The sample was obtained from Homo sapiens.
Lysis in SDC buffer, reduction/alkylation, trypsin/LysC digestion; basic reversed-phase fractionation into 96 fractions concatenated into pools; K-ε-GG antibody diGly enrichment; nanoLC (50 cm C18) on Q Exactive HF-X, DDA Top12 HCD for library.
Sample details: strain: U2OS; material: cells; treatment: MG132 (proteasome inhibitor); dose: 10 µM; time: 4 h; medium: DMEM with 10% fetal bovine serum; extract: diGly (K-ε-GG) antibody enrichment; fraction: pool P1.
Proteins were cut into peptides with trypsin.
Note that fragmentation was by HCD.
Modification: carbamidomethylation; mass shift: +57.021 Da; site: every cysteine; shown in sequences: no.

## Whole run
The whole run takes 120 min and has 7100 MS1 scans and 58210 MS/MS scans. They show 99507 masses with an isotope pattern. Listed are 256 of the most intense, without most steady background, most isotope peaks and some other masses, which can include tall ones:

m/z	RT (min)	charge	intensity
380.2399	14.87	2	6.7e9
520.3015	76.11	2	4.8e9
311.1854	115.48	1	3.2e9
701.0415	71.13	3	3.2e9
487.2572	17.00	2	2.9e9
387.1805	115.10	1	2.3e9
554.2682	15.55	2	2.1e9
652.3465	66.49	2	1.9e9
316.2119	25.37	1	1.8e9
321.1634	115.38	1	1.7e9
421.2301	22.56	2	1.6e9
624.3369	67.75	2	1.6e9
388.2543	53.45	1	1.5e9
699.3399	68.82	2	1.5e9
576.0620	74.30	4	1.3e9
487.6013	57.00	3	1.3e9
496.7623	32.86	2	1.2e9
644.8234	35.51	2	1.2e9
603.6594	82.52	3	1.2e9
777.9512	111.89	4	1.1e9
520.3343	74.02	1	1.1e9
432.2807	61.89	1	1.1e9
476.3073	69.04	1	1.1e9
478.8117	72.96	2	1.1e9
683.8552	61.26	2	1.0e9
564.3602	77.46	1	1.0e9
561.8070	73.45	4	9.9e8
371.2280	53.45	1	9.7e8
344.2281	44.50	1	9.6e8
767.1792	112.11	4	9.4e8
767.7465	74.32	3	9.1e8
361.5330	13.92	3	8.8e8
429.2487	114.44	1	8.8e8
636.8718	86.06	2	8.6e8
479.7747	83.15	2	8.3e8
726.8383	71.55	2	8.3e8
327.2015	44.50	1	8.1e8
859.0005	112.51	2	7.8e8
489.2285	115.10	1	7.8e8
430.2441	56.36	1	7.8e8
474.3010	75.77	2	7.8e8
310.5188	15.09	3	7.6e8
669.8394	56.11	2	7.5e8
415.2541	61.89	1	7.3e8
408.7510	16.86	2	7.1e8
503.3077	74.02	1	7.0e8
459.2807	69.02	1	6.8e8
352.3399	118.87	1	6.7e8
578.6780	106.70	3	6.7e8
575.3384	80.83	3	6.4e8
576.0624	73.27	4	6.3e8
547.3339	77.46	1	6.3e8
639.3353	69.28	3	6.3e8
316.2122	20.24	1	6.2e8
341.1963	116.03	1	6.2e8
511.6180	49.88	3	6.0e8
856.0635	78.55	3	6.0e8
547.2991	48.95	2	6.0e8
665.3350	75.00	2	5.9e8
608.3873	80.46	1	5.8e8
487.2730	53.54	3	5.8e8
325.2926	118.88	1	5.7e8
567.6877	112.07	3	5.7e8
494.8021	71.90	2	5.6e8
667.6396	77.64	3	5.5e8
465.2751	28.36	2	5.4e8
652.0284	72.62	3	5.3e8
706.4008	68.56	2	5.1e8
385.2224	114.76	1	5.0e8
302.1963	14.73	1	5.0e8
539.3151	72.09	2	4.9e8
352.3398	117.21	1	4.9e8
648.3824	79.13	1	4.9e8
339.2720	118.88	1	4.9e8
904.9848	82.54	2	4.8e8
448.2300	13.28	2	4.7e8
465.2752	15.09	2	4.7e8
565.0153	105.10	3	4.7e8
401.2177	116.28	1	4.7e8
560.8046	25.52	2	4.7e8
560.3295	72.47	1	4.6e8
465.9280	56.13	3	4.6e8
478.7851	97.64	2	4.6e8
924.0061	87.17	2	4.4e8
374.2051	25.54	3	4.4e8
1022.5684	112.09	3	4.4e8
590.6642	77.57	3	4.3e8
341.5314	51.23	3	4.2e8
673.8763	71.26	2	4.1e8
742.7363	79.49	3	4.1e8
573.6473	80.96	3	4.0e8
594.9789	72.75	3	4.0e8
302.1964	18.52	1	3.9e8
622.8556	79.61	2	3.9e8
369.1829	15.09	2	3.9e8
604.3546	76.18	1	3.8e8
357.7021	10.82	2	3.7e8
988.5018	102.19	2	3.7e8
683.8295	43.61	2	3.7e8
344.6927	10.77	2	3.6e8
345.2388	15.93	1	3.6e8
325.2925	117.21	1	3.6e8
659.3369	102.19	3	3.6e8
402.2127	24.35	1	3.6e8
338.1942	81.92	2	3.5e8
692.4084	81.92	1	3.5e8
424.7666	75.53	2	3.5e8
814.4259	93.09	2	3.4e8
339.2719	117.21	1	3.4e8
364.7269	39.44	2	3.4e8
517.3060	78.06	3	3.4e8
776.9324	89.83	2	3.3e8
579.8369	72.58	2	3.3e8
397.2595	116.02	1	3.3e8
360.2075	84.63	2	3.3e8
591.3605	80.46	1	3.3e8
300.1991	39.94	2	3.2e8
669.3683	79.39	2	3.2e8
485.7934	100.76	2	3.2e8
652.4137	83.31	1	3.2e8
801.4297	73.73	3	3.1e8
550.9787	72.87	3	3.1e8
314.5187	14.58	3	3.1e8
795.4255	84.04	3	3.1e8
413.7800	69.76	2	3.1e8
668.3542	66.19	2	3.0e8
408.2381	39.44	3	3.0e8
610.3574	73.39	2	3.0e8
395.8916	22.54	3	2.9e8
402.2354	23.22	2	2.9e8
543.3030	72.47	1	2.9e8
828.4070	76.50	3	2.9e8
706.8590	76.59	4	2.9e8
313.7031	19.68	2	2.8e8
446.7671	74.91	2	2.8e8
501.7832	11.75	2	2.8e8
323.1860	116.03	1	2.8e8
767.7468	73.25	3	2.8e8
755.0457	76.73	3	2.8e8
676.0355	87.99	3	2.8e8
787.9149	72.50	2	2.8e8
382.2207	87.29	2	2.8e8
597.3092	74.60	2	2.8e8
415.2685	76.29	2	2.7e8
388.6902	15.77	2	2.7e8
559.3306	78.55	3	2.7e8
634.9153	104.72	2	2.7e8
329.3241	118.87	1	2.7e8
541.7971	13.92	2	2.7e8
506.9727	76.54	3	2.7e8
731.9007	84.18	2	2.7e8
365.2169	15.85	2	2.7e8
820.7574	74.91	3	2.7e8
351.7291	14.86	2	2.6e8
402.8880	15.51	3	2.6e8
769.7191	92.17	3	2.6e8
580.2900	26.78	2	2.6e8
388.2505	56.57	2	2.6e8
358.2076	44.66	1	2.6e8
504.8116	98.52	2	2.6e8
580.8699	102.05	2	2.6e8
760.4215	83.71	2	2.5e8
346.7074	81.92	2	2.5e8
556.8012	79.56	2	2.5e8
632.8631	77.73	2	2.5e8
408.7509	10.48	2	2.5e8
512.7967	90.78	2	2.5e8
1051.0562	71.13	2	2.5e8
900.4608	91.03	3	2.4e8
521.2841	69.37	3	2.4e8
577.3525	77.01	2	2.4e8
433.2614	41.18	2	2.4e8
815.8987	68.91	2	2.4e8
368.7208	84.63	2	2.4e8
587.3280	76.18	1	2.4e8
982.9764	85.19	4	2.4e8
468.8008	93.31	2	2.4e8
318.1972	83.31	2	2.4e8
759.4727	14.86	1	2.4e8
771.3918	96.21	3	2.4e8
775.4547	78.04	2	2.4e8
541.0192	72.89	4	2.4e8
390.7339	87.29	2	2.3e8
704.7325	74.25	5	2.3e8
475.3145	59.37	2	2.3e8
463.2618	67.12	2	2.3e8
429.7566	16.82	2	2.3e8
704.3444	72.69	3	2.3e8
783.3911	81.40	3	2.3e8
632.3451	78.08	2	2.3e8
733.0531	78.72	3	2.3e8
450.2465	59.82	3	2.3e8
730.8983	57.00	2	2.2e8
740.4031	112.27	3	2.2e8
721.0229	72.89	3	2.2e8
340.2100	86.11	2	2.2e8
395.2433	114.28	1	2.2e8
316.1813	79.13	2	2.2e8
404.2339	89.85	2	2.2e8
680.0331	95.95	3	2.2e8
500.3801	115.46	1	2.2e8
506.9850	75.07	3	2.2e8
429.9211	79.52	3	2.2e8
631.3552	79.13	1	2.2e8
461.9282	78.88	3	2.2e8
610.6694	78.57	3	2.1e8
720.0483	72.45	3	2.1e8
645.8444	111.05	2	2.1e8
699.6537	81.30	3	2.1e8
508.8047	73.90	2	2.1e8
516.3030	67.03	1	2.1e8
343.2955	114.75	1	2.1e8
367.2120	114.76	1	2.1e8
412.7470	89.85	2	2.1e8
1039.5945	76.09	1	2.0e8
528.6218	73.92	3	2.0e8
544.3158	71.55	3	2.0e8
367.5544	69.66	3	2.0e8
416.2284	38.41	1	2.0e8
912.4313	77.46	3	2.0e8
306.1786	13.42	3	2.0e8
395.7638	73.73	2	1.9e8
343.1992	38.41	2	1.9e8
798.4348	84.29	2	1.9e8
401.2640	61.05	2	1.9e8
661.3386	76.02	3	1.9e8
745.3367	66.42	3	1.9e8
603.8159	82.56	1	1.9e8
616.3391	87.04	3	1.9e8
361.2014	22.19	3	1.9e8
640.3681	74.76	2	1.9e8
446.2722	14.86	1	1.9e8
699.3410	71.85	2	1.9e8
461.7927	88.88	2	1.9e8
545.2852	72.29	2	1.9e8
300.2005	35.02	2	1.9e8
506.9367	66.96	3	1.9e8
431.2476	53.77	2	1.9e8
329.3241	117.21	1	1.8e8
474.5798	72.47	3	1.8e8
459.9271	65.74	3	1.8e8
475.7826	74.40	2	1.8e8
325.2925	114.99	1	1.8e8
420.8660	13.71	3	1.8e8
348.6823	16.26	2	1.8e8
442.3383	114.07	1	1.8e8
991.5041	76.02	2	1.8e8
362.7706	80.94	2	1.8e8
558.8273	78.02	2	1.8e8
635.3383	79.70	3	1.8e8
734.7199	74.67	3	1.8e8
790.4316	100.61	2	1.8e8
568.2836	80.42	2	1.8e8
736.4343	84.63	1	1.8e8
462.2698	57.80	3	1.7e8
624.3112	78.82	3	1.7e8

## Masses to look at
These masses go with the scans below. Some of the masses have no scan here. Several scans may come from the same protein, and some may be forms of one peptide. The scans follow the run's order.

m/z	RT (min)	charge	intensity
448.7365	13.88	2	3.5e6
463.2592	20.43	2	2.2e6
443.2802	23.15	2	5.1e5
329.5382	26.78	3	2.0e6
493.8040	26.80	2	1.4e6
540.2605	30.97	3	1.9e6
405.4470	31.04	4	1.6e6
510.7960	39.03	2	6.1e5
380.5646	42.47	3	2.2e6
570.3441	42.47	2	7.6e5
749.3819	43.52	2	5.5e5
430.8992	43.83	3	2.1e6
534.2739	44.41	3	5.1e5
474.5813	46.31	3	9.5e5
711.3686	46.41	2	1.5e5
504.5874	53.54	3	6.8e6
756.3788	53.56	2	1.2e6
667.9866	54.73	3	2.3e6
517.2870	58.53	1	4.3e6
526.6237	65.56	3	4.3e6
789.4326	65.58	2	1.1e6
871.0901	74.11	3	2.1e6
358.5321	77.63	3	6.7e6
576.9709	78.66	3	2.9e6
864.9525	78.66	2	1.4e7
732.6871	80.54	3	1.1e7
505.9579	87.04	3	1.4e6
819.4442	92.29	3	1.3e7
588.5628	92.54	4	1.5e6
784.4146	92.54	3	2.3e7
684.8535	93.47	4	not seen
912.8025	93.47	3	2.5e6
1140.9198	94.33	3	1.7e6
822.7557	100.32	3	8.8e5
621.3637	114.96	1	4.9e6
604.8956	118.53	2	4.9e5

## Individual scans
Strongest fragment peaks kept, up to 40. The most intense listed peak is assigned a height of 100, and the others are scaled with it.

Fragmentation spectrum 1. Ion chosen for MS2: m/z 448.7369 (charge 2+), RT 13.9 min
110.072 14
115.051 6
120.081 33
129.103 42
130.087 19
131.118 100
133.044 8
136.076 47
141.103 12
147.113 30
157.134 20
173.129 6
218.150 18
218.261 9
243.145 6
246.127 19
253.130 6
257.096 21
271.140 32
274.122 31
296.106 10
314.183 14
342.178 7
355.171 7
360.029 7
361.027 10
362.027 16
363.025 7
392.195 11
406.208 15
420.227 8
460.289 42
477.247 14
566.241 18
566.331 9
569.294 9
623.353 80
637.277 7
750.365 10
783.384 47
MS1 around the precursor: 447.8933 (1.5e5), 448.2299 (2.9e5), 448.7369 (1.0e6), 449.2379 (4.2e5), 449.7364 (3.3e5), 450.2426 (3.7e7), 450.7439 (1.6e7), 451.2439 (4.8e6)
Interpreted peaks: y1 +K 147.113; y2 +A 218.150; y5 +NYK 623.353; y6 +C 783.384; y6²⁺ 392.195; b2 +LC 274.122; b6 750.365; y1-H2O 129.103; y1-NH3 130.087; a2 246.127; int NYK 406.208; int NYKA 477.247; int CNYK 566.241; Imm-C(cam) 133.044; Imm-Y 136.076
Sequences that fit: {"LCNYKAK": 0.60}
From: Zinc finger protein 142 (ZNF142, P52746), if the peptide is right

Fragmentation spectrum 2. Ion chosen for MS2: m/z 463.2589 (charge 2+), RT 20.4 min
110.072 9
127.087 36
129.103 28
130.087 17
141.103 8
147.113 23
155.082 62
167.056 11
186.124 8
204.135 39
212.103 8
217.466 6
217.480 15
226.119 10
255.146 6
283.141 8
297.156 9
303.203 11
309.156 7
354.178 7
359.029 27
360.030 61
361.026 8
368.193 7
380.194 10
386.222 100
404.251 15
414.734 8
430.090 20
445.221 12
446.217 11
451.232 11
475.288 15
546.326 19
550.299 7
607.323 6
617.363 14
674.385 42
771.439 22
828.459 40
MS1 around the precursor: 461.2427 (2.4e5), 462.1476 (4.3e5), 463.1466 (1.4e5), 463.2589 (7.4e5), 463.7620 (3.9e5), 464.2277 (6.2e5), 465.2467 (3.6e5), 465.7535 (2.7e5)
Interpreted peaks: y1 +K 147.113; y2 +G 204.135; y3 +V 303.203; y4 +T 404.251; y5 +A 475.288; y6 +A 546.326; y7 +A 617.363; y8 +G 674.385; y9 +P 771.439; y9²⁺ 386.222; y10 +G 828.459; y10²⁺ 414.734; b2 +PG 155.082; b4 +PG 309.156; b5 +A 380.194; b6 +A 451.232; y1-H2O 129.103; y1-NH3 130.087; y2-H2O 186.124; a2 127.087; int GPG 212.103; int PGA 226.119; int GPGA 283.141; int PGAA 297.156; int PGAAA 368.193
Sequences that fit: {"PGPGAAATVGK": 0.99}
From: Uncharacterized protein KIAA1671 (KIAA1671, Q9BY89)

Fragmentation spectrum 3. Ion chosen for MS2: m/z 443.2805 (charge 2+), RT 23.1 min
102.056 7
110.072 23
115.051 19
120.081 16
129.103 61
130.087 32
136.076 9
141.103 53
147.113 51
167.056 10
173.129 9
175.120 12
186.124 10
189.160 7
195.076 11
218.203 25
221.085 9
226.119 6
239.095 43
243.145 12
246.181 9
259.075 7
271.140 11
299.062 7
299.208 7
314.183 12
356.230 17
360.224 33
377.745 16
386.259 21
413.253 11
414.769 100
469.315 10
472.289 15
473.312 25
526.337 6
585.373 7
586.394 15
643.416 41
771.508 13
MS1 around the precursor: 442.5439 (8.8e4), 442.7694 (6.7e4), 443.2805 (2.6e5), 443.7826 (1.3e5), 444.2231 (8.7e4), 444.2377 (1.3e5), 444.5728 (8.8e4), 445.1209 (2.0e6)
Interpreted peaks: y1 +K 147.113; y2 +V 246.181; y4 +GG 360.224; y5 +I 473.312; y6 +I 586.394; y7 +G 643.416; b3 +K[GG]GI 413.253; b4 +I 526.337; y1-H2O 129.103; y1-NH3 130.087
Sequences that fit: {"K[GG]GIIGGVK": 0.99}
From: Phosphorylase b kinase regulatory subunit beta (PHKB, Q93100)

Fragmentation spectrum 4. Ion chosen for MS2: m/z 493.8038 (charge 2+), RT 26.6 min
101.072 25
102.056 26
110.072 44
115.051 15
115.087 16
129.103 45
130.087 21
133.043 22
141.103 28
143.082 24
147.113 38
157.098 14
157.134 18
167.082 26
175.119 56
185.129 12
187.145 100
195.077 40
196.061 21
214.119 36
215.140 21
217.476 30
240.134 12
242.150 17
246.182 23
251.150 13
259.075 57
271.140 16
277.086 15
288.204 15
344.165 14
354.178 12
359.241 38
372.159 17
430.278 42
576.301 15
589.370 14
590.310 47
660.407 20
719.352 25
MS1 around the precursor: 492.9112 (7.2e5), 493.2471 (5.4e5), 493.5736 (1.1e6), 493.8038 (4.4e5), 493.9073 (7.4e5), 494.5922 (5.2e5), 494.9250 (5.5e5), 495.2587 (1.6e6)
Interpreted peaks: y1 +K 147.113; y4 +SLK[GG] 589.370; y5 +A 660.407; b2 +AA 143.082; b3 +A 214.119; y1-H2O 129.103; y1-NH3 130.087; a2 115.087
Sequences that fit: {"AAALASLK[GG]K": 0.99}
From: Serine palmitoyltransferase 1 (SPTLC1, O15269)

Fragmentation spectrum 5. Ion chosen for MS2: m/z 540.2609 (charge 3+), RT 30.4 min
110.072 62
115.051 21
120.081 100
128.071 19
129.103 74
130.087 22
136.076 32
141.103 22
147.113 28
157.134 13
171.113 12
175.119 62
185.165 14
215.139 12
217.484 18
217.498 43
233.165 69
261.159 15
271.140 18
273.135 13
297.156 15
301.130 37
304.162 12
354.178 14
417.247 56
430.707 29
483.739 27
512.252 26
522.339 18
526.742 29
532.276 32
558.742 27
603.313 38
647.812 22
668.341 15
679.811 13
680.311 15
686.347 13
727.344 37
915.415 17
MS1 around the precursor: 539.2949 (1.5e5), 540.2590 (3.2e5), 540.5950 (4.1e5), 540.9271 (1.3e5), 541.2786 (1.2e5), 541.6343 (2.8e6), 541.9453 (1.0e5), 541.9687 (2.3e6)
Interpreted peaks: y1 +R 175.119; y2 +E 304.162; y3 +L 417.247; y4 +D 532.276; y5 +A 603.313; y9²⁺ 558.742; y10²⁺ +K[GG] 679.811; b2 +LF 261.159; y6-CH4SO 686.347; y8-CH4SO 915.415; y9-CH4SO²⁺ 526.742; y10-CH4SO²⁺ 647.812; a2 233.165; Imm-H 110.072; Imm-F 120.081; y10²⁺ M+1 680.311
Sequences that fit: {"LFK[GG]HNDM[Oxidation]ADLER": 0.99}
From: Serine palmitoyltransferase 1 (SPTLC1, O15269)

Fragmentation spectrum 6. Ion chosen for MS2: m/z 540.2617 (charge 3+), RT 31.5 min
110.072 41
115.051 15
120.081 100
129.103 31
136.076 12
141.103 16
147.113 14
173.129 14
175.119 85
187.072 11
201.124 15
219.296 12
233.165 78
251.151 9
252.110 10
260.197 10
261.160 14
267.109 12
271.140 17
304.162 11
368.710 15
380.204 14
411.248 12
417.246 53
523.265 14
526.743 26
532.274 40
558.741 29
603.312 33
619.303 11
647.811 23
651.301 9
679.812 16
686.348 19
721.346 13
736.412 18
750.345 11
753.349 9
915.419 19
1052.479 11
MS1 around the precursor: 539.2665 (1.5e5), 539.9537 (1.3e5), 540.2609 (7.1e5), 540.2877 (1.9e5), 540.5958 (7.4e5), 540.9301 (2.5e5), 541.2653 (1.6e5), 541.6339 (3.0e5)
Same precursor as scan 5. The peaks in common include that scan's b2, y1, y2, y3, y4, y5, y9²⁺ and y10²⁺.
Interpreted peaks: y1 +R 175.119; y2 +E 304.162; y3 +L 417.246; y4 +D 532.274; y5 +A 603.312; y6 +M[Oxidation] 750.345; y9²⁺ +HND 558.741; y10²⁺ +K[GG] 679.812; y11²⁺ +F 753.349; b2 +LF 261.160; y6-CH4SO 686.348; y8-CH4SO 915.419; y9-CH4SO 1052.479; y9-CH4SO²⁺ 526.743; y10-CH4SO²⁺ 647.811; y11-CH4SO²⁺ 721.346; a2 233.165; int AD 187.072; int HN 252.110; int K[GG]H 380.204; Imm-H 110.072; Imm-F 120.081
Sequences that fit: {"LFK[GG]HNDM[Oxidation]ADLER": 0.99}
From: Serine palmitoyltransferase 1 (SPTLC1, O15269)

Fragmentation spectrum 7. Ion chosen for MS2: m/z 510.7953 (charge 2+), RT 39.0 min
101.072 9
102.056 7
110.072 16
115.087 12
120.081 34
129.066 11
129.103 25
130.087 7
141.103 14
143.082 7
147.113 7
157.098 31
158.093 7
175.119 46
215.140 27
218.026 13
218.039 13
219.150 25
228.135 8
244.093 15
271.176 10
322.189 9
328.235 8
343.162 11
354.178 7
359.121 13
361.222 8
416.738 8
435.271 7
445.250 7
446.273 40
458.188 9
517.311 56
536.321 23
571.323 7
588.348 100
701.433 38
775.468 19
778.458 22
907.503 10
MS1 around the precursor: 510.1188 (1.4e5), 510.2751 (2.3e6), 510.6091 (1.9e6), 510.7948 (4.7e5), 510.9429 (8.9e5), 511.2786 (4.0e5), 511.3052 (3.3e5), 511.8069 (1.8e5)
Interpreted peaks: y1 +R 175.119; y2 +F 322.189; y3 +L 435.271; y4 +T 536.321; y5 +K[GG] 778.458; y6 +E 907.503; y1-NH3 158.093; y6-H2O²⁺ 445.250; a2 215.140; Imm-E 102.056; Imm-F 120.081
Sequences that fit: {"LEK[GG]TLFR": 0.98}
From: Glycogen debranching enzyme (AGL, P35573)

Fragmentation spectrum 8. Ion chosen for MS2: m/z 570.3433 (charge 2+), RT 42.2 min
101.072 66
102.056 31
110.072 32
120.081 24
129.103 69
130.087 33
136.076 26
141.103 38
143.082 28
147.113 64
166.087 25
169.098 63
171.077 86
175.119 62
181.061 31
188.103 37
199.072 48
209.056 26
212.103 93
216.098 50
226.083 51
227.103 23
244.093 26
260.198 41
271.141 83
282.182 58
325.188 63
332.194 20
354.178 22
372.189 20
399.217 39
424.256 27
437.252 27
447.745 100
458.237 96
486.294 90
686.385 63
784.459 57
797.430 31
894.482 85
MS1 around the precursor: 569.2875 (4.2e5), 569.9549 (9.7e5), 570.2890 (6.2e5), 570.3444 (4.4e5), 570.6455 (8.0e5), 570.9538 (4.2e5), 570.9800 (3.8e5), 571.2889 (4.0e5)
Interpreted peaks: y1 +K 147.113; y2 +I 260.198; y4 +PE 486.294; y7 +GQI 784.459; y1-H2O 129.103; y1-NH3 130.087; Imm-Q 101.072; Imm-E 102.056
Sequences that fit: {"LK[GG]GQIPEIK": 0.90}
From: Prefoldin subunit 3 (VBP1, P61758)

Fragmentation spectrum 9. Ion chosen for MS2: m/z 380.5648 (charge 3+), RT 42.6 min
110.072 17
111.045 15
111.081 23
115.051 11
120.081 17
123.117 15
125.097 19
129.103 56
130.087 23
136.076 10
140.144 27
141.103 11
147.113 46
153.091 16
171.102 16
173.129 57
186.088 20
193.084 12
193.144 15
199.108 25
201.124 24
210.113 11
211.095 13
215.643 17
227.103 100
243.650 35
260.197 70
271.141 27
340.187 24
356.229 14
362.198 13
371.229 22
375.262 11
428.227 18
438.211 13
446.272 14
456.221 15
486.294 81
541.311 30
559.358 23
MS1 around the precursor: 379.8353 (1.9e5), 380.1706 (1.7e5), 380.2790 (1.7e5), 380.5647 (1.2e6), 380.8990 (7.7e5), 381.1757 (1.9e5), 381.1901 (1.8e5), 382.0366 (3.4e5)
Same neutral mass as scan 8, in a different charge state and at about the same time. Shared peaks include scan 8's y1, y2 and y4.
Interpreted peaks: y1 +K 147.113; y2 +I 260.197; y4 +PE 486.294; y4²⁺ 243.650; b2 +LK[GG] 356.229; b4 +GQ 541.311; y1-H2O 129.103; y1-NH3 130.087; y3-H2O 371.229; int IPE 340.187; int K[GG]GQ 428.227
Sequences that fit: {"LK[GG]GQIPEIK": 0.99}
From: Prefoldin subunit 3 (VBP1, P61758)

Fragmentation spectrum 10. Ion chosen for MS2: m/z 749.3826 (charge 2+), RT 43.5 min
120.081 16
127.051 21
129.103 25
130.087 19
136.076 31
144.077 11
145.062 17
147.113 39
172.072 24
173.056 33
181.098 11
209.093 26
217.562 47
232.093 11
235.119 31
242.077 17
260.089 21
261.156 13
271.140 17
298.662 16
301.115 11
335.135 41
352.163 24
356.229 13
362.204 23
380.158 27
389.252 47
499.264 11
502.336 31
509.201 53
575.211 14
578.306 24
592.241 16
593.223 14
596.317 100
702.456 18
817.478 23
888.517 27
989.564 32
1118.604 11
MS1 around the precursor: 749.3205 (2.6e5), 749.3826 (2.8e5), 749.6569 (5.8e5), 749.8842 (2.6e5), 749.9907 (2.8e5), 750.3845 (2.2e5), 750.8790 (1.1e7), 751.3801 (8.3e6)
Interpreted peaks: y1 +K 147.113; y2 +K[GG] 389.252; y3 +L 502.336; y5 +TV 702.456; y6 +D 817.478; y7 +A 888.517; y8 +T 989.564; y9 +E 1118.604; b2 +[Gln->pyro-Glu]-QP 209.093; b4 +GN 380.158; b5 +E 509.201; y1-H2O 129.103; y1-NH3 130.087; b6-H2O 592.241; b6-NH3 593.223; a2 181.098; a4 352.163; int GNE 301.115
Sequences that fit: {"[Gln->pyro-Glu]-QPGNETADTVLK[GG]K": 0.99}
From: Prefoldin subunit 3 (VBP1, P61758)

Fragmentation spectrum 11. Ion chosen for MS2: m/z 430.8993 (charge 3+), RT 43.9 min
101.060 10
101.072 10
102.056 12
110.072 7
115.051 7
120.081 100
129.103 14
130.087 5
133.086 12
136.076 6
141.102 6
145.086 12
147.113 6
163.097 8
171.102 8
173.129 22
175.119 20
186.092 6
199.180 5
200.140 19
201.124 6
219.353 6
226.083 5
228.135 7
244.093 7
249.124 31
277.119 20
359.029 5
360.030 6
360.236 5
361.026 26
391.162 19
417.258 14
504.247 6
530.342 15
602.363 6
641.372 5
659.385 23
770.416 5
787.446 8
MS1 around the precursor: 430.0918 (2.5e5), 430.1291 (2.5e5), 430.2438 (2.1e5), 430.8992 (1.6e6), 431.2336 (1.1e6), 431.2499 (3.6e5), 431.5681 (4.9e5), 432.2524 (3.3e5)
Interpreted peaks: y1 +R 175.119; y2 +K[GG] 417.258; y3 +L 530.342; y4 +E 659.385; y5 +Q 787.446; b2 +FE 277.119; b3 +N 391.162; b4 +L 504.247; y4-H2O 641.372; y5-NH3 770.416; a2 249.124; int NL-CO 200.140; int EN-H2O 226.083; int NL 228.135; int EN 244.093; Imm-Q 101.072; Imm-E 102.056; Imm-F 120.081
Sequences that fit: {"FENLQELK[GG]R": 0.99}
From: Palmitoyltransferase ZDHHC6 (ZDHHC6, Q9H6R6)

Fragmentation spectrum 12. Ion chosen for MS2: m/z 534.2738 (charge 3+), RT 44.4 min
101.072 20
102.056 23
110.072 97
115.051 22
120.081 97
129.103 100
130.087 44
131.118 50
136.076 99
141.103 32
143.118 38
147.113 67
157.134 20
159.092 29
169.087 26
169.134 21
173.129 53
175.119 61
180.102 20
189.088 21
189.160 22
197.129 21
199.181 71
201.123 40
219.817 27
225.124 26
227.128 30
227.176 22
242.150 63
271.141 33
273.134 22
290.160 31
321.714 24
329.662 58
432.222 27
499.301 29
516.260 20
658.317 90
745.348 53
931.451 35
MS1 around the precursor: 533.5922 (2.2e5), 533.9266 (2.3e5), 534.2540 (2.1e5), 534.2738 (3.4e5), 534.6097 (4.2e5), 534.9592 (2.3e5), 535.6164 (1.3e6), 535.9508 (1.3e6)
Interpreted peaks: y1 +R 175.119; y3 +QE 432.222; y5 +PE 658.317; y5²⁺ 329.662; y6 +S 745.348; y8 +SV 931.451; b2 +LQ 242.150; b2-NH3 225.124; int WK[GG]S 516.260; Imm-Q 101.072; Imm-E 102.056; Imm-W 159.092
Sequences that fit: {"LQWK[GG]SVSPEQER": 0.99}
From: TBC1 domain family member 17 (TBC1D17, Q9HA65)

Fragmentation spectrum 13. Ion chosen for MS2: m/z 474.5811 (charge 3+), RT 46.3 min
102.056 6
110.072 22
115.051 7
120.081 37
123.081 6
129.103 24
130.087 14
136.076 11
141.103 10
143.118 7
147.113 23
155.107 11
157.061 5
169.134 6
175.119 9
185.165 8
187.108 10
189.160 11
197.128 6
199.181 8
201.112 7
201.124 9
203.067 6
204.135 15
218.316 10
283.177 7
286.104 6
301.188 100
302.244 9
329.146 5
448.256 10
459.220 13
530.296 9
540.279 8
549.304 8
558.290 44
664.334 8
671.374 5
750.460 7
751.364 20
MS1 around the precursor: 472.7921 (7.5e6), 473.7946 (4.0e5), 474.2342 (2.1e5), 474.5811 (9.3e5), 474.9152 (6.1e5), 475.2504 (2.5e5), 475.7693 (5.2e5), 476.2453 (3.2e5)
Interpreted peaks: y1 +K 147.113; y2 +G 204.135; y3 +P 301.188; y4 +F 448.256; y5 +T 549.304; y6 +D 664.334; y7 +S 751.364; b3 +K[GG]TD 459.220; b4 +V 558.290; b5 +I 671.374; y1-H2O 129.103; y1-NH3 130.087; y2-NH3 187.108; y3-H2O 283.177; b4-H2O 540.279; a4 530.296; int IS 201.124; int SD 203.067; Imm-F 120.081
Sequences that fit: {"K[GG]TDVISDTFPGK": 0.99}
From: Uncharacterized protein KIAA1671 (KIAA1671, Q9BY89)

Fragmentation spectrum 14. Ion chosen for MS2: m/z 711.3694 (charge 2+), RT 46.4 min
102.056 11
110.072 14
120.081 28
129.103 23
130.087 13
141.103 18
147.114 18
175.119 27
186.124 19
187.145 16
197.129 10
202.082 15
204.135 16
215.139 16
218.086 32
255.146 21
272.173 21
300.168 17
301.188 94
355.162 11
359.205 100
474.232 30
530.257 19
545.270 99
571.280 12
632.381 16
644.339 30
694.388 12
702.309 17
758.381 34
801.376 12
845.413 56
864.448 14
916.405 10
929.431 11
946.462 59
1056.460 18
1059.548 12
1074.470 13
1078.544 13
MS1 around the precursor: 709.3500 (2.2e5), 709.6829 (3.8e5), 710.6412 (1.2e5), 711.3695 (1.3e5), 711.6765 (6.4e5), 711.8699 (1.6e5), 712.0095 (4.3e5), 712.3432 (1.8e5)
The same neutral mass as scan 13, in a different charge state and at about the same time. The peaks in common include scan 13's y1, y2 and y3.
Interpreted peaks: y1 +K 147.114; y2 +G 204.135; y3 +P 301.188; y8 864.448; y10 +DV 1078.544; y1-H2O 129.103; y1-NH3 130.087; y2-H2O 186.124; Imm-F 120.081
Sequences that fit: {"K[GG]TDVISDTFPGK": 0.90}
From: Uncharacterized protein KIAA1671 (KIAA1671, Q9BY89)

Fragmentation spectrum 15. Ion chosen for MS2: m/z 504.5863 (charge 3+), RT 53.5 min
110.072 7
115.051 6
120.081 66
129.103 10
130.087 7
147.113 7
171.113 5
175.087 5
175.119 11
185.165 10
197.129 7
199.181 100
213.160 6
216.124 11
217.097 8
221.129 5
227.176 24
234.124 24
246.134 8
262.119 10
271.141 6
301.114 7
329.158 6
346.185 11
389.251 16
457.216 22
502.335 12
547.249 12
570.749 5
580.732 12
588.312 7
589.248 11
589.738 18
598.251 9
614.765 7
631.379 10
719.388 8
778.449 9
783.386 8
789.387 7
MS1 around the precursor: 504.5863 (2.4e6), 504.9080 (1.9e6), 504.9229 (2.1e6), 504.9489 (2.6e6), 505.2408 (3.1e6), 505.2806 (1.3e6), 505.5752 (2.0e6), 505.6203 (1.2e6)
Interpreted peaks: y1 +K 147.113; y2 +K[GG] 389.251; y3 +I 502.335; y4 +E 631.379; y5 +F 778.449; b2 +NF 262.119; y1-H2O 129.103; y1-NH3 130.087; a2 234.124; int AND 301.114; Imm-F 120.081
Sequences that fit: {"NFANDATFEIK[GG]K": 0.99}
From: Pyruvate dehydrogenase E1 component subunit alpha, somatic form, mitochondrial (PDHA1, P08559)

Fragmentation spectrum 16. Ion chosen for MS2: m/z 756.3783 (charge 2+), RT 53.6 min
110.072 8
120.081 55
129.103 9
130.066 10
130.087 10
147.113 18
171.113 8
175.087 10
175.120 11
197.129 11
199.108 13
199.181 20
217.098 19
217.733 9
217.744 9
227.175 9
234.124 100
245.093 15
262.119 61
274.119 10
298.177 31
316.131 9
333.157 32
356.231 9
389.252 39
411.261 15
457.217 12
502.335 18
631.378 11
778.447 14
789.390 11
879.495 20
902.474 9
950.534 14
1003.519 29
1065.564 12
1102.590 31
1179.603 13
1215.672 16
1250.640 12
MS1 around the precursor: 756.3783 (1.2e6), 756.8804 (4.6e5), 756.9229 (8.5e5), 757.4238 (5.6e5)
The same neutral mass as scan 15, at another charge and at about the same time. The peaks in common include that scan's b2, y1, y2, y3, y4 and y5.
Interpreted peaks: y1 +K 147.113; y2 +K[GG] 389.252; y3 +I 502.335; y4 +E 631.378; y5 +F 778.447; y6 +T 879.495; y7 +A 950.534; y8 +D 1065.564; y9 +N 1179.603; y10 +A 1250.640; b2 +NF 262.119; b3 +A 333.157; y1-H2O 129.103; y1-NH3 130.087; b2-NH3 245.093; b3-NH3 316.131; a2 234.124; int IK[GG] 356.231; Imm-F 120.081
Sequences that fit: {"NFANDATFEIK[GG]K": 0.99}
From: Pyruvate dehydrogenase E1 component subunit alpha, somatic form, mitochondrial (PDHA1, P08559)

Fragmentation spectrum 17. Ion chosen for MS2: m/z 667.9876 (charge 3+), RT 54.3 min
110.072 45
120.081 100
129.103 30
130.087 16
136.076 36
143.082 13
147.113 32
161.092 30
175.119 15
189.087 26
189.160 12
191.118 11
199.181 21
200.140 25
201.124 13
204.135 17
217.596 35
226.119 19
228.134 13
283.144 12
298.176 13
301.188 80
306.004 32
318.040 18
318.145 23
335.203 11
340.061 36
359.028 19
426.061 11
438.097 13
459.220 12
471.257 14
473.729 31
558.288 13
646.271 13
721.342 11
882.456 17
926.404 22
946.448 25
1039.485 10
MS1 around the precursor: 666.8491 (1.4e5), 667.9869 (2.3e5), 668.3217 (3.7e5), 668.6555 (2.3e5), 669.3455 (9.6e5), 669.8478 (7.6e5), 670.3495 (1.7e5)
Interpreted peaks: y1 +K 147.113; y2 +G 204.135; y3 +P 301.188; y6 +M[Oxidation]CI 721.342; y8 +PQ 946.448; y8²⁺ 473.729; b2 +TS 189.087; y1-H2O 129.103; y1-NH3 130.087; y8-CH4SO 882.456; b3-H2O 318.145; b8-NH3 1039.485; a2 161.092; int PQ 226.119; int SK[GG]E 459.220; int K[GG]EV 471.257; int SK[GG]EV 558.288; int PQM[Oxidation]CI 646.271; Imm-F 120.081; Imm-Y 136.076
Sequences that fit: {"TSFYSK[GG]EVPQM[Oxidation]CIPGK": 0.90}
From: Glycogen debranching enzyme (AGL, P35573)

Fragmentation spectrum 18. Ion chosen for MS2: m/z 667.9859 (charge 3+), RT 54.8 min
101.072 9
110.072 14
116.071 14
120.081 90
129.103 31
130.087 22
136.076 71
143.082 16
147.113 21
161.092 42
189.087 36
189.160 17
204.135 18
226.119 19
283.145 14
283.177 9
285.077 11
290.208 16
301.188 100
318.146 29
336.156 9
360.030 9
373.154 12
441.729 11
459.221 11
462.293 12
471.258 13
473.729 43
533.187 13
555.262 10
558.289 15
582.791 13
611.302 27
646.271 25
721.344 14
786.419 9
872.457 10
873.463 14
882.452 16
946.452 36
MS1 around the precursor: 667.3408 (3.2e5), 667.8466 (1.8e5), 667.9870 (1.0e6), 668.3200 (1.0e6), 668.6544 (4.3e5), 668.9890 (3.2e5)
The same precursor as scan 17. Shared peaks include that scan's b2, y1, y2, y3, y6, y8 and y8²⁺.
Interpreted peaks: y1 +K 147.113; y2 +G 204.135; y3 +P 301.188; y6 +M[Oxidation]CI 721.344; y8 +PQ 946.452; y8²⁺ 473.729; b2 +TS 189.087; b3 +F 336.156; y1-H2O 129.103; y1-NH3 130.087; y3-H2O 283.177; y8-CH4SO 882.452; y8-CH4SO²⁺ 441.729; b3-H2O 318.146; a2 161.092; int PQ 226.119; int PQM[Oxidation] 373.154; int SK[GG]E 459.221; int K[GG]EV 471.258; int PQM[Oxidation]C 533.187; int SK[GG]EV 558.289; int PQM[Oxidation]CI 646.271; Imm-Q 101.072; Imm-F 120.081; Imm-Y 136.076
Sequences that fit: {"TSFYSK[GG]EVPQM[Oxidation]CIPGK": 0.90}
From: Glycogen debranching enzyme (AGL, P35573)

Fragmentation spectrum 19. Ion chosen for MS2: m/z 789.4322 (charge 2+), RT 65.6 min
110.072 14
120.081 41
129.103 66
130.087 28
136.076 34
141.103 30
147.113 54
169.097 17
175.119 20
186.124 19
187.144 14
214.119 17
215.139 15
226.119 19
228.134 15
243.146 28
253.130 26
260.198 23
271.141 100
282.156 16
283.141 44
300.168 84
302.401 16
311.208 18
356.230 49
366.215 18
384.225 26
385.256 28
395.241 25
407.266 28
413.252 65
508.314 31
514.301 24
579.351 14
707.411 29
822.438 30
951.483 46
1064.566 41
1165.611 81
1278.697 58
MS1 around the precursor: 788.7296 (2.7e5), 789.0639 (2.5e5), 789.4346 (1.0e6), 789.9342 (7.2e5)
Interpreted peaks: y1 +K 147.113; y2 +I 260.198; y3 +F 407.266; y4 +T 508.314; y5 +A 579.351; y6 +Q 707.411; y7 +D 822.438; y8 +E 951.483; y9 +L 1064.566; y10 +T 1165.611; y11 +L 1278.697; b2 +GK[GG] 300.168; b3 +L 413.252; b4 +T 514.301; y1-H2O 129.103; y1-NH3 130.087; b2-H2O 282.156; b2-NH3 283.141; b3-H2O 395.241; a3 385.256; int LT-CO 187.144; int LT 215.139; int K[GG]L 356.230; Imm-F 120.081
Sequences that fit: {"GK[GG]LTLEDQATFIK": 0.99}
From: Dystroglycan 1 (DAG1, Q14118)

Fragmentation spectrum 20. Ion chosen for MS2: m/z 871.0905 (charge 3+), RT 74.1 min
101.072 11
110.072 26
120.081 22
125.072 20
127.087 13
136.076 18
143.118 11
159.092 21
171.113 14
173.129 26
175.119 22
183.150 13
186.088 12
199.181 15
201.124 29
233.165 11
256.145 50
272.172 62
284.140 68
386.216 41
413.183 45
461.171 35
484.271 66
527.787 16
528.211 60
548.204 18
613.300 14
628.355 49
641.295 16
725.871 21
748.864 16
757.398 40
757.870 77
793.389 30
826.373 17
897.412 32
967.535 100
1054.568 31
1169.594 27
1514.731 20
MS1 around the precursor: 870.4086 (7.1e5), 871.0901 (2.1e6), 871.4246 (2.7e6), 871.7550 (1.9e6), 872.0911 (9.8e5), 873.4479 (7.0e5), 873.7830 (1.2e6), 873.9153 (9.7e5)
Interpreted peaks: y1 +R 175.119; y2 +P 272.172; y3 +N 386.216; y4 +K[GG] 628.355; y5 +E 757.398; y7 +PL 967.535; y7²⁺ 484.271; y8 +S 1054.568; y8²⁺ 527.787; y9 +D 1169.594; y12 +PTM[Oxidation] 1514.731; y12²⁺ 757.870; y13²⁺ +A 793.389; b2 +LS 201.124; b5 +PWE 613.300; y12-CH4SO²⁺ 725.871; y12-H2O²⁺ 748.864; a2 173.129; int LG-CO 143.118; int LG 171.113; int GQ 186.088; int PW-CO 256.145; int PW 284.140; int PWE 413.183; int PTM[Oxidation]D 461.171; int PWED 528.211; int PTM[Oxidation]DS 548.204; int PWEDL 641.295; Imm-Q 101.072; Imm-W 159.092
Sequences that fit: {"LSPWEDLGQAPTM[Oxidation]DSPLEK[GG]NPR": 0.99}
From: Phospholipid phosphatase-related protein type 2 (PLPPR2, Q96GM1)

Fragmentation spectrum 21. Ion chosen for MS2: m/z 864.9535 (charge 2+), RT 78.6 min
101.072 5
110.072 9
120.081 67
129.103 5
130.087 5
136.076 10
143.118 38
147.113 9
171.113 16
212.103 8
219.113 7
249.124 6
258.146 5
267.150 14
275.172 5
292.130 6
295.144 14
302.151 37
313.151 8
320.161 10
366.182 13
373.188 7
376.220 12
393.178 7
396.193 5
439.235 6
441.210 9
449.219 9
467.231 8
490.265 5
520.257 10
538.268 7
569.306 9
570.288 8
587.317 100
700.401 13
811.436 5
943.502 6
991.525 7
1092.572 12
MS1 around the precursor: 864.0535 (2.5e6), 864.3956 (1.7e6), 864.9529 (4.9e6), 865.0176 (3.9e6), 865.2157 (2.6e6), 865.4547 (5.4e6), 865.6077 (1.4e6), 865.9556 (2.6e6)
Interpreted peaks: y1 +K 147.113; y2 +Q 275.172; y3 +T 376.220; y4 +N 490.265; y5 +P 587.317; y6 +I 700.401; y8 +YQ 991.525; y9 +T 1092.572; b3 +ATF 320.161; b4 +F 467.231; b5 +A 538.268; y1-H2O 129.103; y1-NH3 130.087; y2-NH3 258.146; y5-H2O 569.306; y5-NH3 570.288; y7-NH3 811.436; b3-H2O 302.151; b4-H2O 449.219; b5-H2O 520.257; a4 439.235; int AV-CO 143.118; int AV 171.113; int PN 212.103; int FA 219.113; int TF 249.124; int FF-CO 267.150; int YQ 292.130; int FF 295.144; int PNT 313.151; int FFA 366.182; int TYQ 393.178; int TFF 396.193; int PNTQ 441.210; Imm-Q 101.072; Imm-F 120.081; Imm-Y 136.076
Sequences that fit: {"ATFFAVTYQIPNTQK": 0.98}
From: Uncharacterized protein KIAA1671 (KIAA1671, Q9BY89)

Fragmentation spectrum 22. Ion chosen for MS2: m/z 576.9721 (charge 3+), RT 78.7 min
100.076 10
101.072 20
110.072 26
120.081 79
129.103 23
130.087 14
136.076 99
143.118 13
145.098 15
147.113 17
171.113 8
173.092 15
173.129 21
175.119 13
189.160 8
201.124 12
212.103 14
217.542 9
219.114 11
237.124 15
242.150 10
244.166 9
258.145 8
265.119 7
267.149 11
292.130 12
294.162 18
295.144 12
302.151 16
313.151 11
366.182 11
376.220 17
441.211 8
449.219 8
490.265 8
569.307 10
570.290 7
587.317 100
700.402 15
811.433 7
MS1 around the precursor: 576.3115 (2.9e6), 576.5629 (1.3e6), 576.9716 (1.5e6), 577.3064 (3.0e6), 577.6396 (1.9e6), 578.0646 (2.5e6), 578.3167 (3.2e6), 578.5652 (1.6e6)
The same neutral mass as scan 21, in a different charge state and at about the same time. Shared peaks include that scan's y1, y3, y4, y5 and y6.
Interpreted peaks: y1 +K 147.113; y3 +TQ 376.220; y4 +N 490.265; y5 +P 587.317; y5²⁺ 294.162; y6 +I 700.402; b2 +AT 173.092; y1-H2O 129.103; y1-NH3 130.087; y2-NH3 258.145; y4-NH3²⁺ 237.124; y5-H2O 569.307; y5-NH3 570.290; y7-NH3 811.433; b3-H2O 302.151; b4-H2O 449.219; a2 145.098; int AV-CO 143.118; int AV 171.113; int VT-CO 173.129; int VT 201.124; int PN 212.103; int FA 219.114; int QI 242.150; int TY 265.119; int FF-CO 267.149; int YQ 292.130; int FF 295.144; int PNT 313.151; int FFA 366.182; int PNTQ 441.211; Imm-Q 101.072; Imm-F 120.081; Imm-Y 136.076
Sequences that fit: {"ATFFAVTYQIPNTQK": 0.90}
From: Uncharacterized protein KIAA1671 (KIAA1671, Q9BY89)

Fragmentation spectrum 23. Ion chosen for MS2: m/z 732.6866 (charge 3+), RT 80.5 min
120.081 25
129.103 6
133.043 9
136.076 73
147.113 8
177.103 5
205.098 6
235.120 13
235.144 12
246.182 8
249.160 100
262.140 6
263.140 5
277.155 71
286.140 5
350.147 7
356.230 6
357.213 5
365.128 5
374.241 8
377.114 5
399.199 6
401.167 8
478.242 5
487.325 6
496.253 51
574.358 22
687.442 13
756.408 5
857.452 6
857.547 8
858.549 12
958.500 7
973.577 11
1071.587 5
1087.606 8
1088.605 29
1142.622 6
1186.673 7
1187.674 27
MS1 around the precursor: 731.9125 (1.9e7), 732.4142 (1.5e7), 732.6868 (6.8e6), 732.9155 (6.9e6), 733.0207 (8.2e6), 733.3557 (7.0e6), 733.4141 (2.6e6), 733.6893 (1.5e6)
Interpreted peaks: y1 +K 147.113; y2 +D 262.140; y3 +H 399.199; y4 +P 496.253; y6 +FI 756.408; y7 +T 857.452; y8 +T 958.500; y9 +L 1071.587; y10 +A 1142.622; b2 +FG 205.098; b3 +C 365.128; y1-H2O 129.103; y4-H2O 478.242; a2 177.103; int PHD 350.147; int DM[Oxidation]N 377.114; Imm-F 120.081; Imm-C(cam) 133.043
Sequences that fit: {"FGCTVDM[Oxidation]NIALTTFIPHDK": 0.99}
From: Glycogen debranching enzyme (AGL, P35573)

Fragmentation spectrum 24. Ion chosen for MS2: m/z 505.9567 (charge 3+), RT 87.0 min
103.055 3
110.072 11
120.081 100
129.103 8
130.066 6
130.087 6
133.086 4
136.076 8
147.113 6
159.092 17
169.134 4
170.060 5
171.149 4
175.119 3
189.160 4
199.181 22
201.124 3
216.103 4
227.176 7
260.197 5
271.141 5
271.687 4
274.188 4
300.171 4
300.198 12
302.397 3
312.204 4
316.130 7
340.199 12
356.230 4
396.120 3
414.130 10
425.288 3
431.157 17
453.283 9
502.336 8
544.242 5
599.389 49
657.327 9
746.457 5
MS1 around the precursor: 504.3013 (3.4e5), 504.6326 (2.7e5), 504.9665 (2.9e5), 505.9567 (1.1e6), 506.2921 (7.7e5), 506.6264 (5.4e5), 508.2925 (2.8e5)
Interpreted peaks: y1 +K 147.113; y2 +L 260.197; y3 +K[GG] 502.336; y4 +P 599.389; y4²⁺ 300.198; y5 +F 746.457; b2 +II 227.176; b5 +WED 657.327; y1-H2O 129.103; y1-NH3 130.087; a2 199.181; int IW 300.171; int PK[GG]-CO 312.204; int WE 316.130; int PK[GG] 340.199; int K[GG]L 356.230; int WED 431.157; int PK[GG]L 453.283; int IWED 544.242; Imm-F 120.081; Imm-W 159.092
Sequences that fit: {"IIWEDIFPK[GG]LK": 0.99}
From: Glycogen debranching enzyme (AGL, P35573)

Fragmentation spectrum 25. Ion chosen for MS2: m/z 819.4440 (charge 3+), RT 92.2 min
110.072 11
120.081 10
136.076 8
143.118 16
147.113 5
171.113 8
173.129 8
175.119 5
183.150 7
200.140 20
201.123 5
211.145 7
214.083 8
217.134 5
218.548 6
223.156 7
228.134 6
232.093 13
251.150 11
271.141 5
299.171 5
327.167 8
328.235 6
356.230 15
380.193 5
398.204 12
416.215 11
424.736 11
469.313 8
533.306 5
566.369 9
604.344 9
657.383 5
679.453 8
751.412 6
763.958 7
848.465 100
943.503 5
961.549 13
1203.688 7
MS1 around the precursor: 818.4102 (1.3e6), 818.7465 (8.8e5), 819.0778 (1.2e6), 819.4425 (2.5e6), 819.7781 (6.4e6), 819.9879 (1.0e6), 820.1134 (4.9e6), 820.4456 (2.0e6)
Interpreted peaks: y1 +R 175.119; y5 533.306; y6 +A 604.344; y7 +F 751.412; y8 +P 848.465; y8²⁺ 424.736; y9 +I 961.549; y10 +K[GG] 1203.688; y13²⁺ +PIL 763.958; b3 +SGS 232.093; b5 +LA 416.215; b3-H2O 214.083; b4-H2O 327.167; b5-H2O 398.204; int AV-CO 143.118; int AV 171.113; int SL-CO 173.129; int PI-CO 183.150; int SL 201.123; int PI 211.145; int LK[GG]-CO 328.235; int LK[GG] 356.230; int ILK[GG] 469.313; int PILK[GG] 566.369; int PILK[GG]I 679.453; Imm-F 120.081
Sequences that fit: {"SGSLAVDNADPILK[GG]IPFASLASR": 0.90}
From: Glycogen debranching enzyme (AGL, P35573)

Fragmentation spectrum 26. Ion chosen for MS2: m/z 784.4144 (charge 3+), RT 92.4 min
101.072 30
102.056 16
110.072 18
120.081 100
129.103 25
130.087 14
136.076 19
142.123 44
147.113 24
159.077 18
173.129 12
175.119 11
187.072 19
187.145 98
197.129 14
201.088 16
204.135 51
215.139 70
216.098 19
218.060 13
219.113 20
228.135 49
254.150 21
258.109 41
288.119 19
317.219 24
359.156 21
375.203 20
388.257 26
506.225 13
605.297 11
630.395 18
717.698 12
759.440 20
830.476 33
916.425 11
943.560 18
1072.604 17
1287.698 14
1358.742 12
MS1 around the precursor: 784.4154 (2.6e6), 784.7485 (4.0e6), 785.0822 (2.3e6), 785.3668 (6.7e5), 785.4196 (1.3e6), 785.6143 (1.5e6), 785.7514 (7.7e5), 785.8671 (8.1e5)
Interpreted peaks: y1 +K 147.113; y2 +G 204.135; y3 +L 317.219; y4 +A 388.257; y5 +K[GG] 630.395; y6 +E 759.440; y7 +A 830.476; y8 +L 943.560; y9 +E 1072.604; y11 +SQ 1287.698; y12 +A 1358.742; b2 +IT 215.139; y1-H2O 129.103; y1-NH3 130.087; b2-H2O 197.129; b3-H2O 254.150; a2 187.145; int TG 159.077; int GE 187.072; int EA 201.088; int SQ 216.098; int AF 219.113; int VQ 228.135; int QE 258.109; int TGE 288.119; int TGEA 359.156; int FVQ 375.203; Imm-Q 101.072; Imm-E 102.056; Imm-F 120.081
Sequences that fit: {"ITGEAFVQFASQELAEK[GG]ALGK": 0.99}
From: Heterogeneous nuclear ribonucleoprotein F (HNRNPF, P52597)

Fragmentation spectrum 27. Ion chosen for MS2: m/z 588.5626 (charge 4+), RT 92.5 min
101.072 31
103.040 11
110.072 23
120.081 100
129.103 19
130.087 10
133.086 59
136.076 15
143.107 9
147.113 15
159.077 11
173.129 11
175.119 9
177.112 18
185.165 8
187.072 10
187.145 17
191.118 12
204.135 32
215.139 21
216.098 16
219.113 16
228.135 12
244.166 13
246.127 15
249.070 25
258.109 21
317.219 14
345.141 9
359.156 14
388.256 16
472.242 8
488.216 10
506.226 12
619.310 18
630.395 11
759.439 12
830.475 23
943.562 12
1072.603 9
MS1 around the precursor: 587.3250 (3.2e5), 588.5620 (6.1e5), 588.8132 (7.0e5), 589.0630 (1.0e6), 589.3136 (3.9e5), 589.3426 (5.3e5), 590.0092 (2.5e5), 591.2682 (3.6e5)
Same neutral mass as scan 26, in a different charge state and at about the same time. Recurring here: that scan's y2, y3, y4, y5, y6, y7, y8 and y9.
Interpreted peaks: y1 +K 147.113; y2 +G 204.135; y3 +L 317.219; y4 +A 388.256; y5 +K[GG] 630.395; y6 +E 759.439; y7 +A 830.475; y8 +L 943.562; y9 +E 1072.603; b2 +IT 215.139; b5 +GEA 472.242; b6 +F 619.310; y1-H2O 129.103; y1-NH3 130.087; a2 187.145; a3 244.166; int TG 159.077; int GE 187.072; int AF-CO 191.118; int SQ 216.098; int AF 219.113; int VQ 228.135; int QE 258.109; int SQE 345.141; int TGEA 359.156; Imm-Q 101.072; Imm-F 120.081
Sequences that fit: {"ITGEAFVQFASQELAEK[GG]ALGK": 0.99}
From: Heterogeneous nuclear ribonucleoprotein F (HNRNPF, P52597)

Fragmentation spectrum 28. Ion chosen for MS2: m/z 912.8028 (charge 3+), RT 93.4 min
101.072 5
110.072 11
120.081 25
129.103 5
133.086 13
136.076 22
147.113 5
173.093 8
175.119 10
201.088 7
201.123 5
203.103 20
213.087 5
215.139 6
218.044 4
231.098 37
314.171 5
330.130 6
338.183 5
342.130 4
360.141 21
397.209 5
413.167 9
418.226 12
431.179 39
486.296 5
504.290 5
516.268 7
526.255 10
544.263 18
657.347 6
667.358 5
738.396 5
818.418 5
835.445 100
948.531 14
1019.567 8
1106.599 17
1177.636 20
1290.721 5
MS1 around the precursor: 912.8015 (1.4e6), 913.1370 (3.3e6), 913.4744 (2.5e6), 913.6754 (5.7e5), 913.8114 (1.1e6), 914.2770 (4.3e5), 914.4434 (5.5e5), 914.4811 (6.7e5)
Interpreted peaks: y1 +R 175.119; y3 +SK[GG] 504.290; y4 +Y 667.358; y5 +A 738.396; y6 +P 835.445; y6²⁺ 418.226; y7 +I 948.531; y8 +A 1019.567; y9 +S 1106.599; y10 +A 1177.636; y11 +I 1290.721; b2 +TE 231.098; b3 +E 360.141; b4 +A 431.179; b5 +I 544.263; b6 +I 657.347; y6-NH3 818.418; b2-H2O 213.087; b3-H2O 342.130; b4-H2O 413.167; b5-H2O 526.255; a2 203.103; a5 516.268; int AT 173.093; int EA 201.088; int TI 215.139; int EAI 314.171; int EEA 330.130; Imm-F 120.081; Imm-Y 136.076
Sequences that fit: {"TEEAIIYSYGFATIASAIPAYSK[GG]R": 0.99}
From: Serine palmitoyltransferase 1 (SPTLC1, O15269)

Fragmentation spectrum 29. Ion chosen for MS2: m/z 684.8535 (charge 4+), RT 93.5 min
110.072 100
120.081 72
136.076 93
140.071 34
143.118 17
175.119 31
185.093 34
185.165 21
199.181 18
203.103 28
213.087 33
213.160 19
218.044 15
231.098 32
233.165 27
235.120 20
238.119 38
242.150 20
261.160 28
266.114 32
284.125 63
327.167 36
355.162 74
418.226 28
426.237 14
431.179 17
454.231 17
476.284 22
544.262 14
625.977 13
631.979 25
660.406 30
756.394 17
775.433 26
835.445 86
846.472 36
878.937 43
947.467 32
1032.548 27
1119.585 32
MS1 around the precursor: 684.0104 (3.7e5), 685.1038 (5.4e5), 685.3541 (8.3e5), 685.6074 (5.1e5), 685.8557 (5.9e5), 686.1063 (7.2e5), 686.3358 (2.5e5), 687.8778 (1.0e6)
The same neutral mass as scan 28, at another charge and at about the same time. The peaks in common include scan 28's b2, b4, b5, y1, y6 and y6²⁺.
Interpreted peaks: y1 +R 175.119; y6 835.445; y6²⁺ 418.226; b2 +TE 231.098; b4 +EA 431.179; b5 +I 544.262; b2-H2O 213.087; a2 203.103; Imm-F 120.081; Imm-Y 136.076
Sequences that fit: {"TEEAIIYSYGFATIASAIPAYSK[GG]R": 0.60}
From: Serine palmitoyltransferase 1 (SPTLC1, O15269), if the peptide is right
Likely interfering peptide: ETAAVIFLHGLGDTGHSWADALSTIR, charge 4, m/z 685.35; its peaks: y4 476.284; y6 660.406; y7 775.433; y8 846.472; y9 1032.548; y10 1119.585

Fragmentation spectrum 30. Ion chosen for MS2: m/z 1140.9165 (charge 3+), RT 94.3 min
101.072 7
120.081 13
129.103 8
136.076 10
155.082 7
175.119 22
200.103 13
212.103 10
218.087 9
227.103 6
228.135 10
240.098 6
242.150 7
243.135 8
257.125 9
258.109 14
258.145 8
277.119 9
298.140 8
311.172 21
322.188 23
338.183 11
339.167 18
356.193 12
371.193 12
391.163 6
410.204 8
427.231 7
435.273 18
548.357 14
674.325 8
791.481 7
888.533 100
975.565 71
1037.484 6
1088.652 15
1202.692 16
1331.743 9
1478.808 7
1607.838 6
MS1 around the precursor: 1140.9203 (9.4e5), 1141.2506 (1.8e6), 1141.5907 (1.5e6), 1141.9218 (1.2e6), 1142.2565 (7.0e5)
Interpreted peaks: y1 +R 175.119; y2 +F 322.188; y3 +I 435.273; y4 +I 548.357; y7 +GSV 791.481; y8 +P 888.533; y9 +S 975.565; y10 +L 1088.652; y11 +N 1202.692; y12 +E 1331.743; y13 +F 1478.808; y14 +E 1607.838; b2 +QA 200.103; b3 +G 257.125; b4 +V 356.193; b5 +A 427.231; b3-NH3 240.098; b4-H2O 338.183; b4-NH3 339.167; b5-NH3 410.204; a1 101.072; int GP 155.082; int PN 212.103; int NL 228.135; int IQ 242.150; int EI 243.135; int QE 258.109; int EF 277.119; int IQE 371.193; int FEN 391.163; Imm-F 120.081; Imm-Y 136.076
Sequences that fit: {"QAGVATK[GG]GPNEYIQEIEFENLSPGSVIIFR": 0.99}
From: Glycogen debranching enzyme (AGL, P35573)

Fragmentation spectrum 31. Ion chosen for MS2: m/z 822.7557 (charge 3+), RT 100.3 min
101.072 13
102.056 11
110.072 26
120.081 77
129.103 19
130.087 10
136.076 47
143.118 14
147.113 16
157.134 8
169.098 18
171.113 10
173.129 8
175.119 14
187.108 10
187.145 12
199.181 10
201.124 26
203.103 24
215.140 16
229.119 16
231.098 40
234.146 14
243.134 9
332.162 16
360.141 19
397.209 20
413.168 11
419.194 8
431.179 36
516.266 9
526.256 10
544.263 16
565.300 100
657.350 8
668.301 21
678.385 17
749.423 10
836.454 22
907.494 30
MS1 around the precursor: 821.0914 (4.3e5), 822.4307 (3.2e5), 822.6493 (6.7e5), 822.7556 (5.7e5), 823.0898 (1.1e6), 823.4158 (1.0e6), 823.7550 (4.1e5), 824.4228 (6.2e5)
Against scan 28, this peptide measures about 270.14 Da lighter. The peaks in common include scan 28's b2, b3, b4, b5 and b6. Moved by the same mass: that scan's y3 to 234.146 (y2 here), y4 to 397.209 (y3 here), y6 to 565.300 (y5 here), y7 to 678.385 (y6 here), y8 to 749.423 (y7 here).
Interpreted peaks: y1 +K 147.113; y2 +S 234.146; y3 +Y 397.209; y5 +PA 565.300; y6 +I 678.385; y7 +A 749.423; y8 +S 836.454; y9 +A 907.494; b2 +TE 231.098; b3 +E 360.141; b4 +A 431.179; b5 +I 544.263; b6 +I 657.350; y1-H2O 129.103; y1-NH3 130.087; b4-H2O 413.168; b5-H2O 526.256; a2 203.103; a5 516.266; int PA 169.098; int TI-CO 187.145; int TI 215.140; int PAY 332.162; int PAYS 419.194; Imm-E 102.056; Imm-F 120.081; Imm-Y 136.076
Sequences that fit: {"TEEAIIYSYGFATIASAIPAYSK": 0.99}
From: Serine palmitoyltransferase 1 (SPTLC1, O15269)

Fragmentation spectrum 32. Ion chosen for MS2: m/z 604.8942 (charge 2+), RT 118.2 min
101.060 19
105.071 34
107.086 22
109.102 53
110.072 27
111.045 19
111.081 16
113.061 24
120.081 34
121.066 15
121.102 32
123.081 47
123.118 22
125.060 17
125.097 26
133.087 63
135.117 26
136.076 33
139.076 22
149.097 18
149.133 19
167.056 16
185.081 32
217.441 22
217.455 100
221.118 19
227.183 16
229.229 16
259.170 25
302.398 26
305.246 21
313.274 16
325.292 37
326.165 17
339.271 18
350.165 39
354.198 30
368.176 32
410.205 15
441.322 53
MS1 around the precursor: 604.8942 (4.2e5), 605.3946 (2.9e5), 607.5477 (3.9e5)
Interpreted peaks: nothing assigned
Sequences that fit: unknown

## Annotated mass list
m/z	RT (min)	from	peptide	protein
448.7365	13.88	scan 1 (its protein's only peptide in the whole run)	LCNYKAK (uncertain)	ZNF142, if the peptide is right (rests on one peptide)
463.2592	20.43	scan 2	PGPGAAATVGK	KIAA1671
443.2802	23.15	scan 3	K[GG]GIIGGVK	PHKB
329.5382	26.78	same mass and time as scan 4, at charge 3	AAALASLK[GG]K	SPTLC1
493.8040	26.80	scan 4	AAALASLK[GG]K	SPTLC1
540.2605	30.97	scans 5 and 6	LFK[GG]HNDM[Oxidation]ADLER	SPTLC1
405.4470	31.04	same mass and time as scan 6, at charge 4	LFK[GG]HNDM[Oxidation]ADLER	SPTLC1
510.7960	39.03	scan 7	LEK[GG]TLFR	AGL
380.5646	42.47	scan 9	LK[GG]GQIPEIK	VBP1
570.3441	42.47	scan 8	LK[GG]GQIPEIK	VBP1
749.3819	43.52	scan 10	[Gln->pyro-Glu]-QPGNETADTVLK[GG]K	VBP1
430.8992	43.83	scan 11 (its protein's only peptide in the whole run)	FENLQELK[GG]R	ZDHHC6 (rests on one peptide)
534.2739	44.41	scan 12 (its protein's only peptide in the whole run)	LQWK[GG]SVSPEQER	TBC1D17 (rests on one peptide)
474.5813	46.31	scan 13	K[GG]TDVISDTFPGK	KIAA1671
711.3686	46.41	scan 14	K[GG]TDVISDTFPGK	KIAA1671
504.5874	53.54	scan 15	NFANDATFEIK[GG]K	PDHA1
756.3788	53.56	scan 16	NFANDATFEIK[GG]K	PDHA1
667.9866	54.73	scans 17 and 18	TSFYSK[GG]EVPQM[Oxidation]CIPGK	AGL
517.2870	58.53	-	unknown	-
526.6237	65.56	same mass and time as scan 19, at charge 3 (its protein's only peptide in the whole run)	GK[GG]LTLEDQATFIK	DAG1 (rests on one peptide)
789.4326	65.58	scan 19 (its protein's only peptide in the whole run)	GK[GG]LTLEDQATFIK	DAG1 (rests on one peptide)
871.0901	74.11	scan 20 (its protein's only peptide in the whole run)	LSPWEDLGQAPTM[Oxidation]DSPLEK[GG]NPR	PLPPR2 (rests on one peptide)
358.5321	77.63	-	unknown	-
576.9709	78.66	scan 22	ATFFAVTYQIPNTQK	KIAA1671
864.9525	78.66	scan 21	ATFFAVTYQIPNTQK	KIAA1671
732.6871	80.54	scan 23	FGCTVDM[Oxidation]NIALTTFIPHDK	AGL
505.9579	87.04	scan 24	IIWEDIFPK[GG]LK	AGL
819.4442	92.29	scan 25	SGSLAVDNADPILK[GG]IPFASLASR	AGL
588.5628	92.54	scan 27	ITGEAFVQFASQELAEK[GG]ALGK	HNRNPF
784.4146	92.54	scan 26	ITGEAFVQFASQELAEK[GG]ALGK	HNRNPF
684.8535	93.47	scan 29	TEEAIIYSYGFATIASAIPAYSK[GG]R (uncertain)	SPTLC1, if the peptide is right
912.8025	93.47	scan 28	TEEAIIYSYGFATIASAIPAYSK[GG]R	SPTLC1
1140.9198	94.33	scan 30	QAGVATK[GG]GPNEYIQEIEFENLSPGSVIIFR	AGL
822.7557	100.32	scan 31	TEEAIIYSYGFATIASAIPAYSK	SPTLC1
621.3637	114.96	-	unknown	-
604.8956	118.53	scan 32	unknown	-

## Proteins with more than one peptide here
- Scans 2, 13, 14, 21 and 22: 3 peptides of Uncharacterized protein KIAA1671 (KIAA1671, Q9BY89). These scans cover residues 256-266, 1025-1039 and 1178-1189 of its 1806 residues.
- Scans 4, 5, 6, 28 and 31: 4 peptides of Serine palmitoyltransferase 1 (SPTLC1, O15269). These scans cover residues 119-127, 158-181 and 208-219 of its 473 residues. Scan 29 may belong here too.
- Scans 7, 17, 18, 23, 24, 25 and 30: 6 peptides of Glycogen debranching enzyme (AGL, P35573). These scans cover residues 18-24, 287-297, 344-362, 756-771, 820-849 and 876-898 of its 1532 residues.
- Scans 8, 9 and 10: 2 peptides of Prefoldin subunit 3 (VBP1, P61758). These scans cover residues 40-52 and 74-82 of its 197 residues.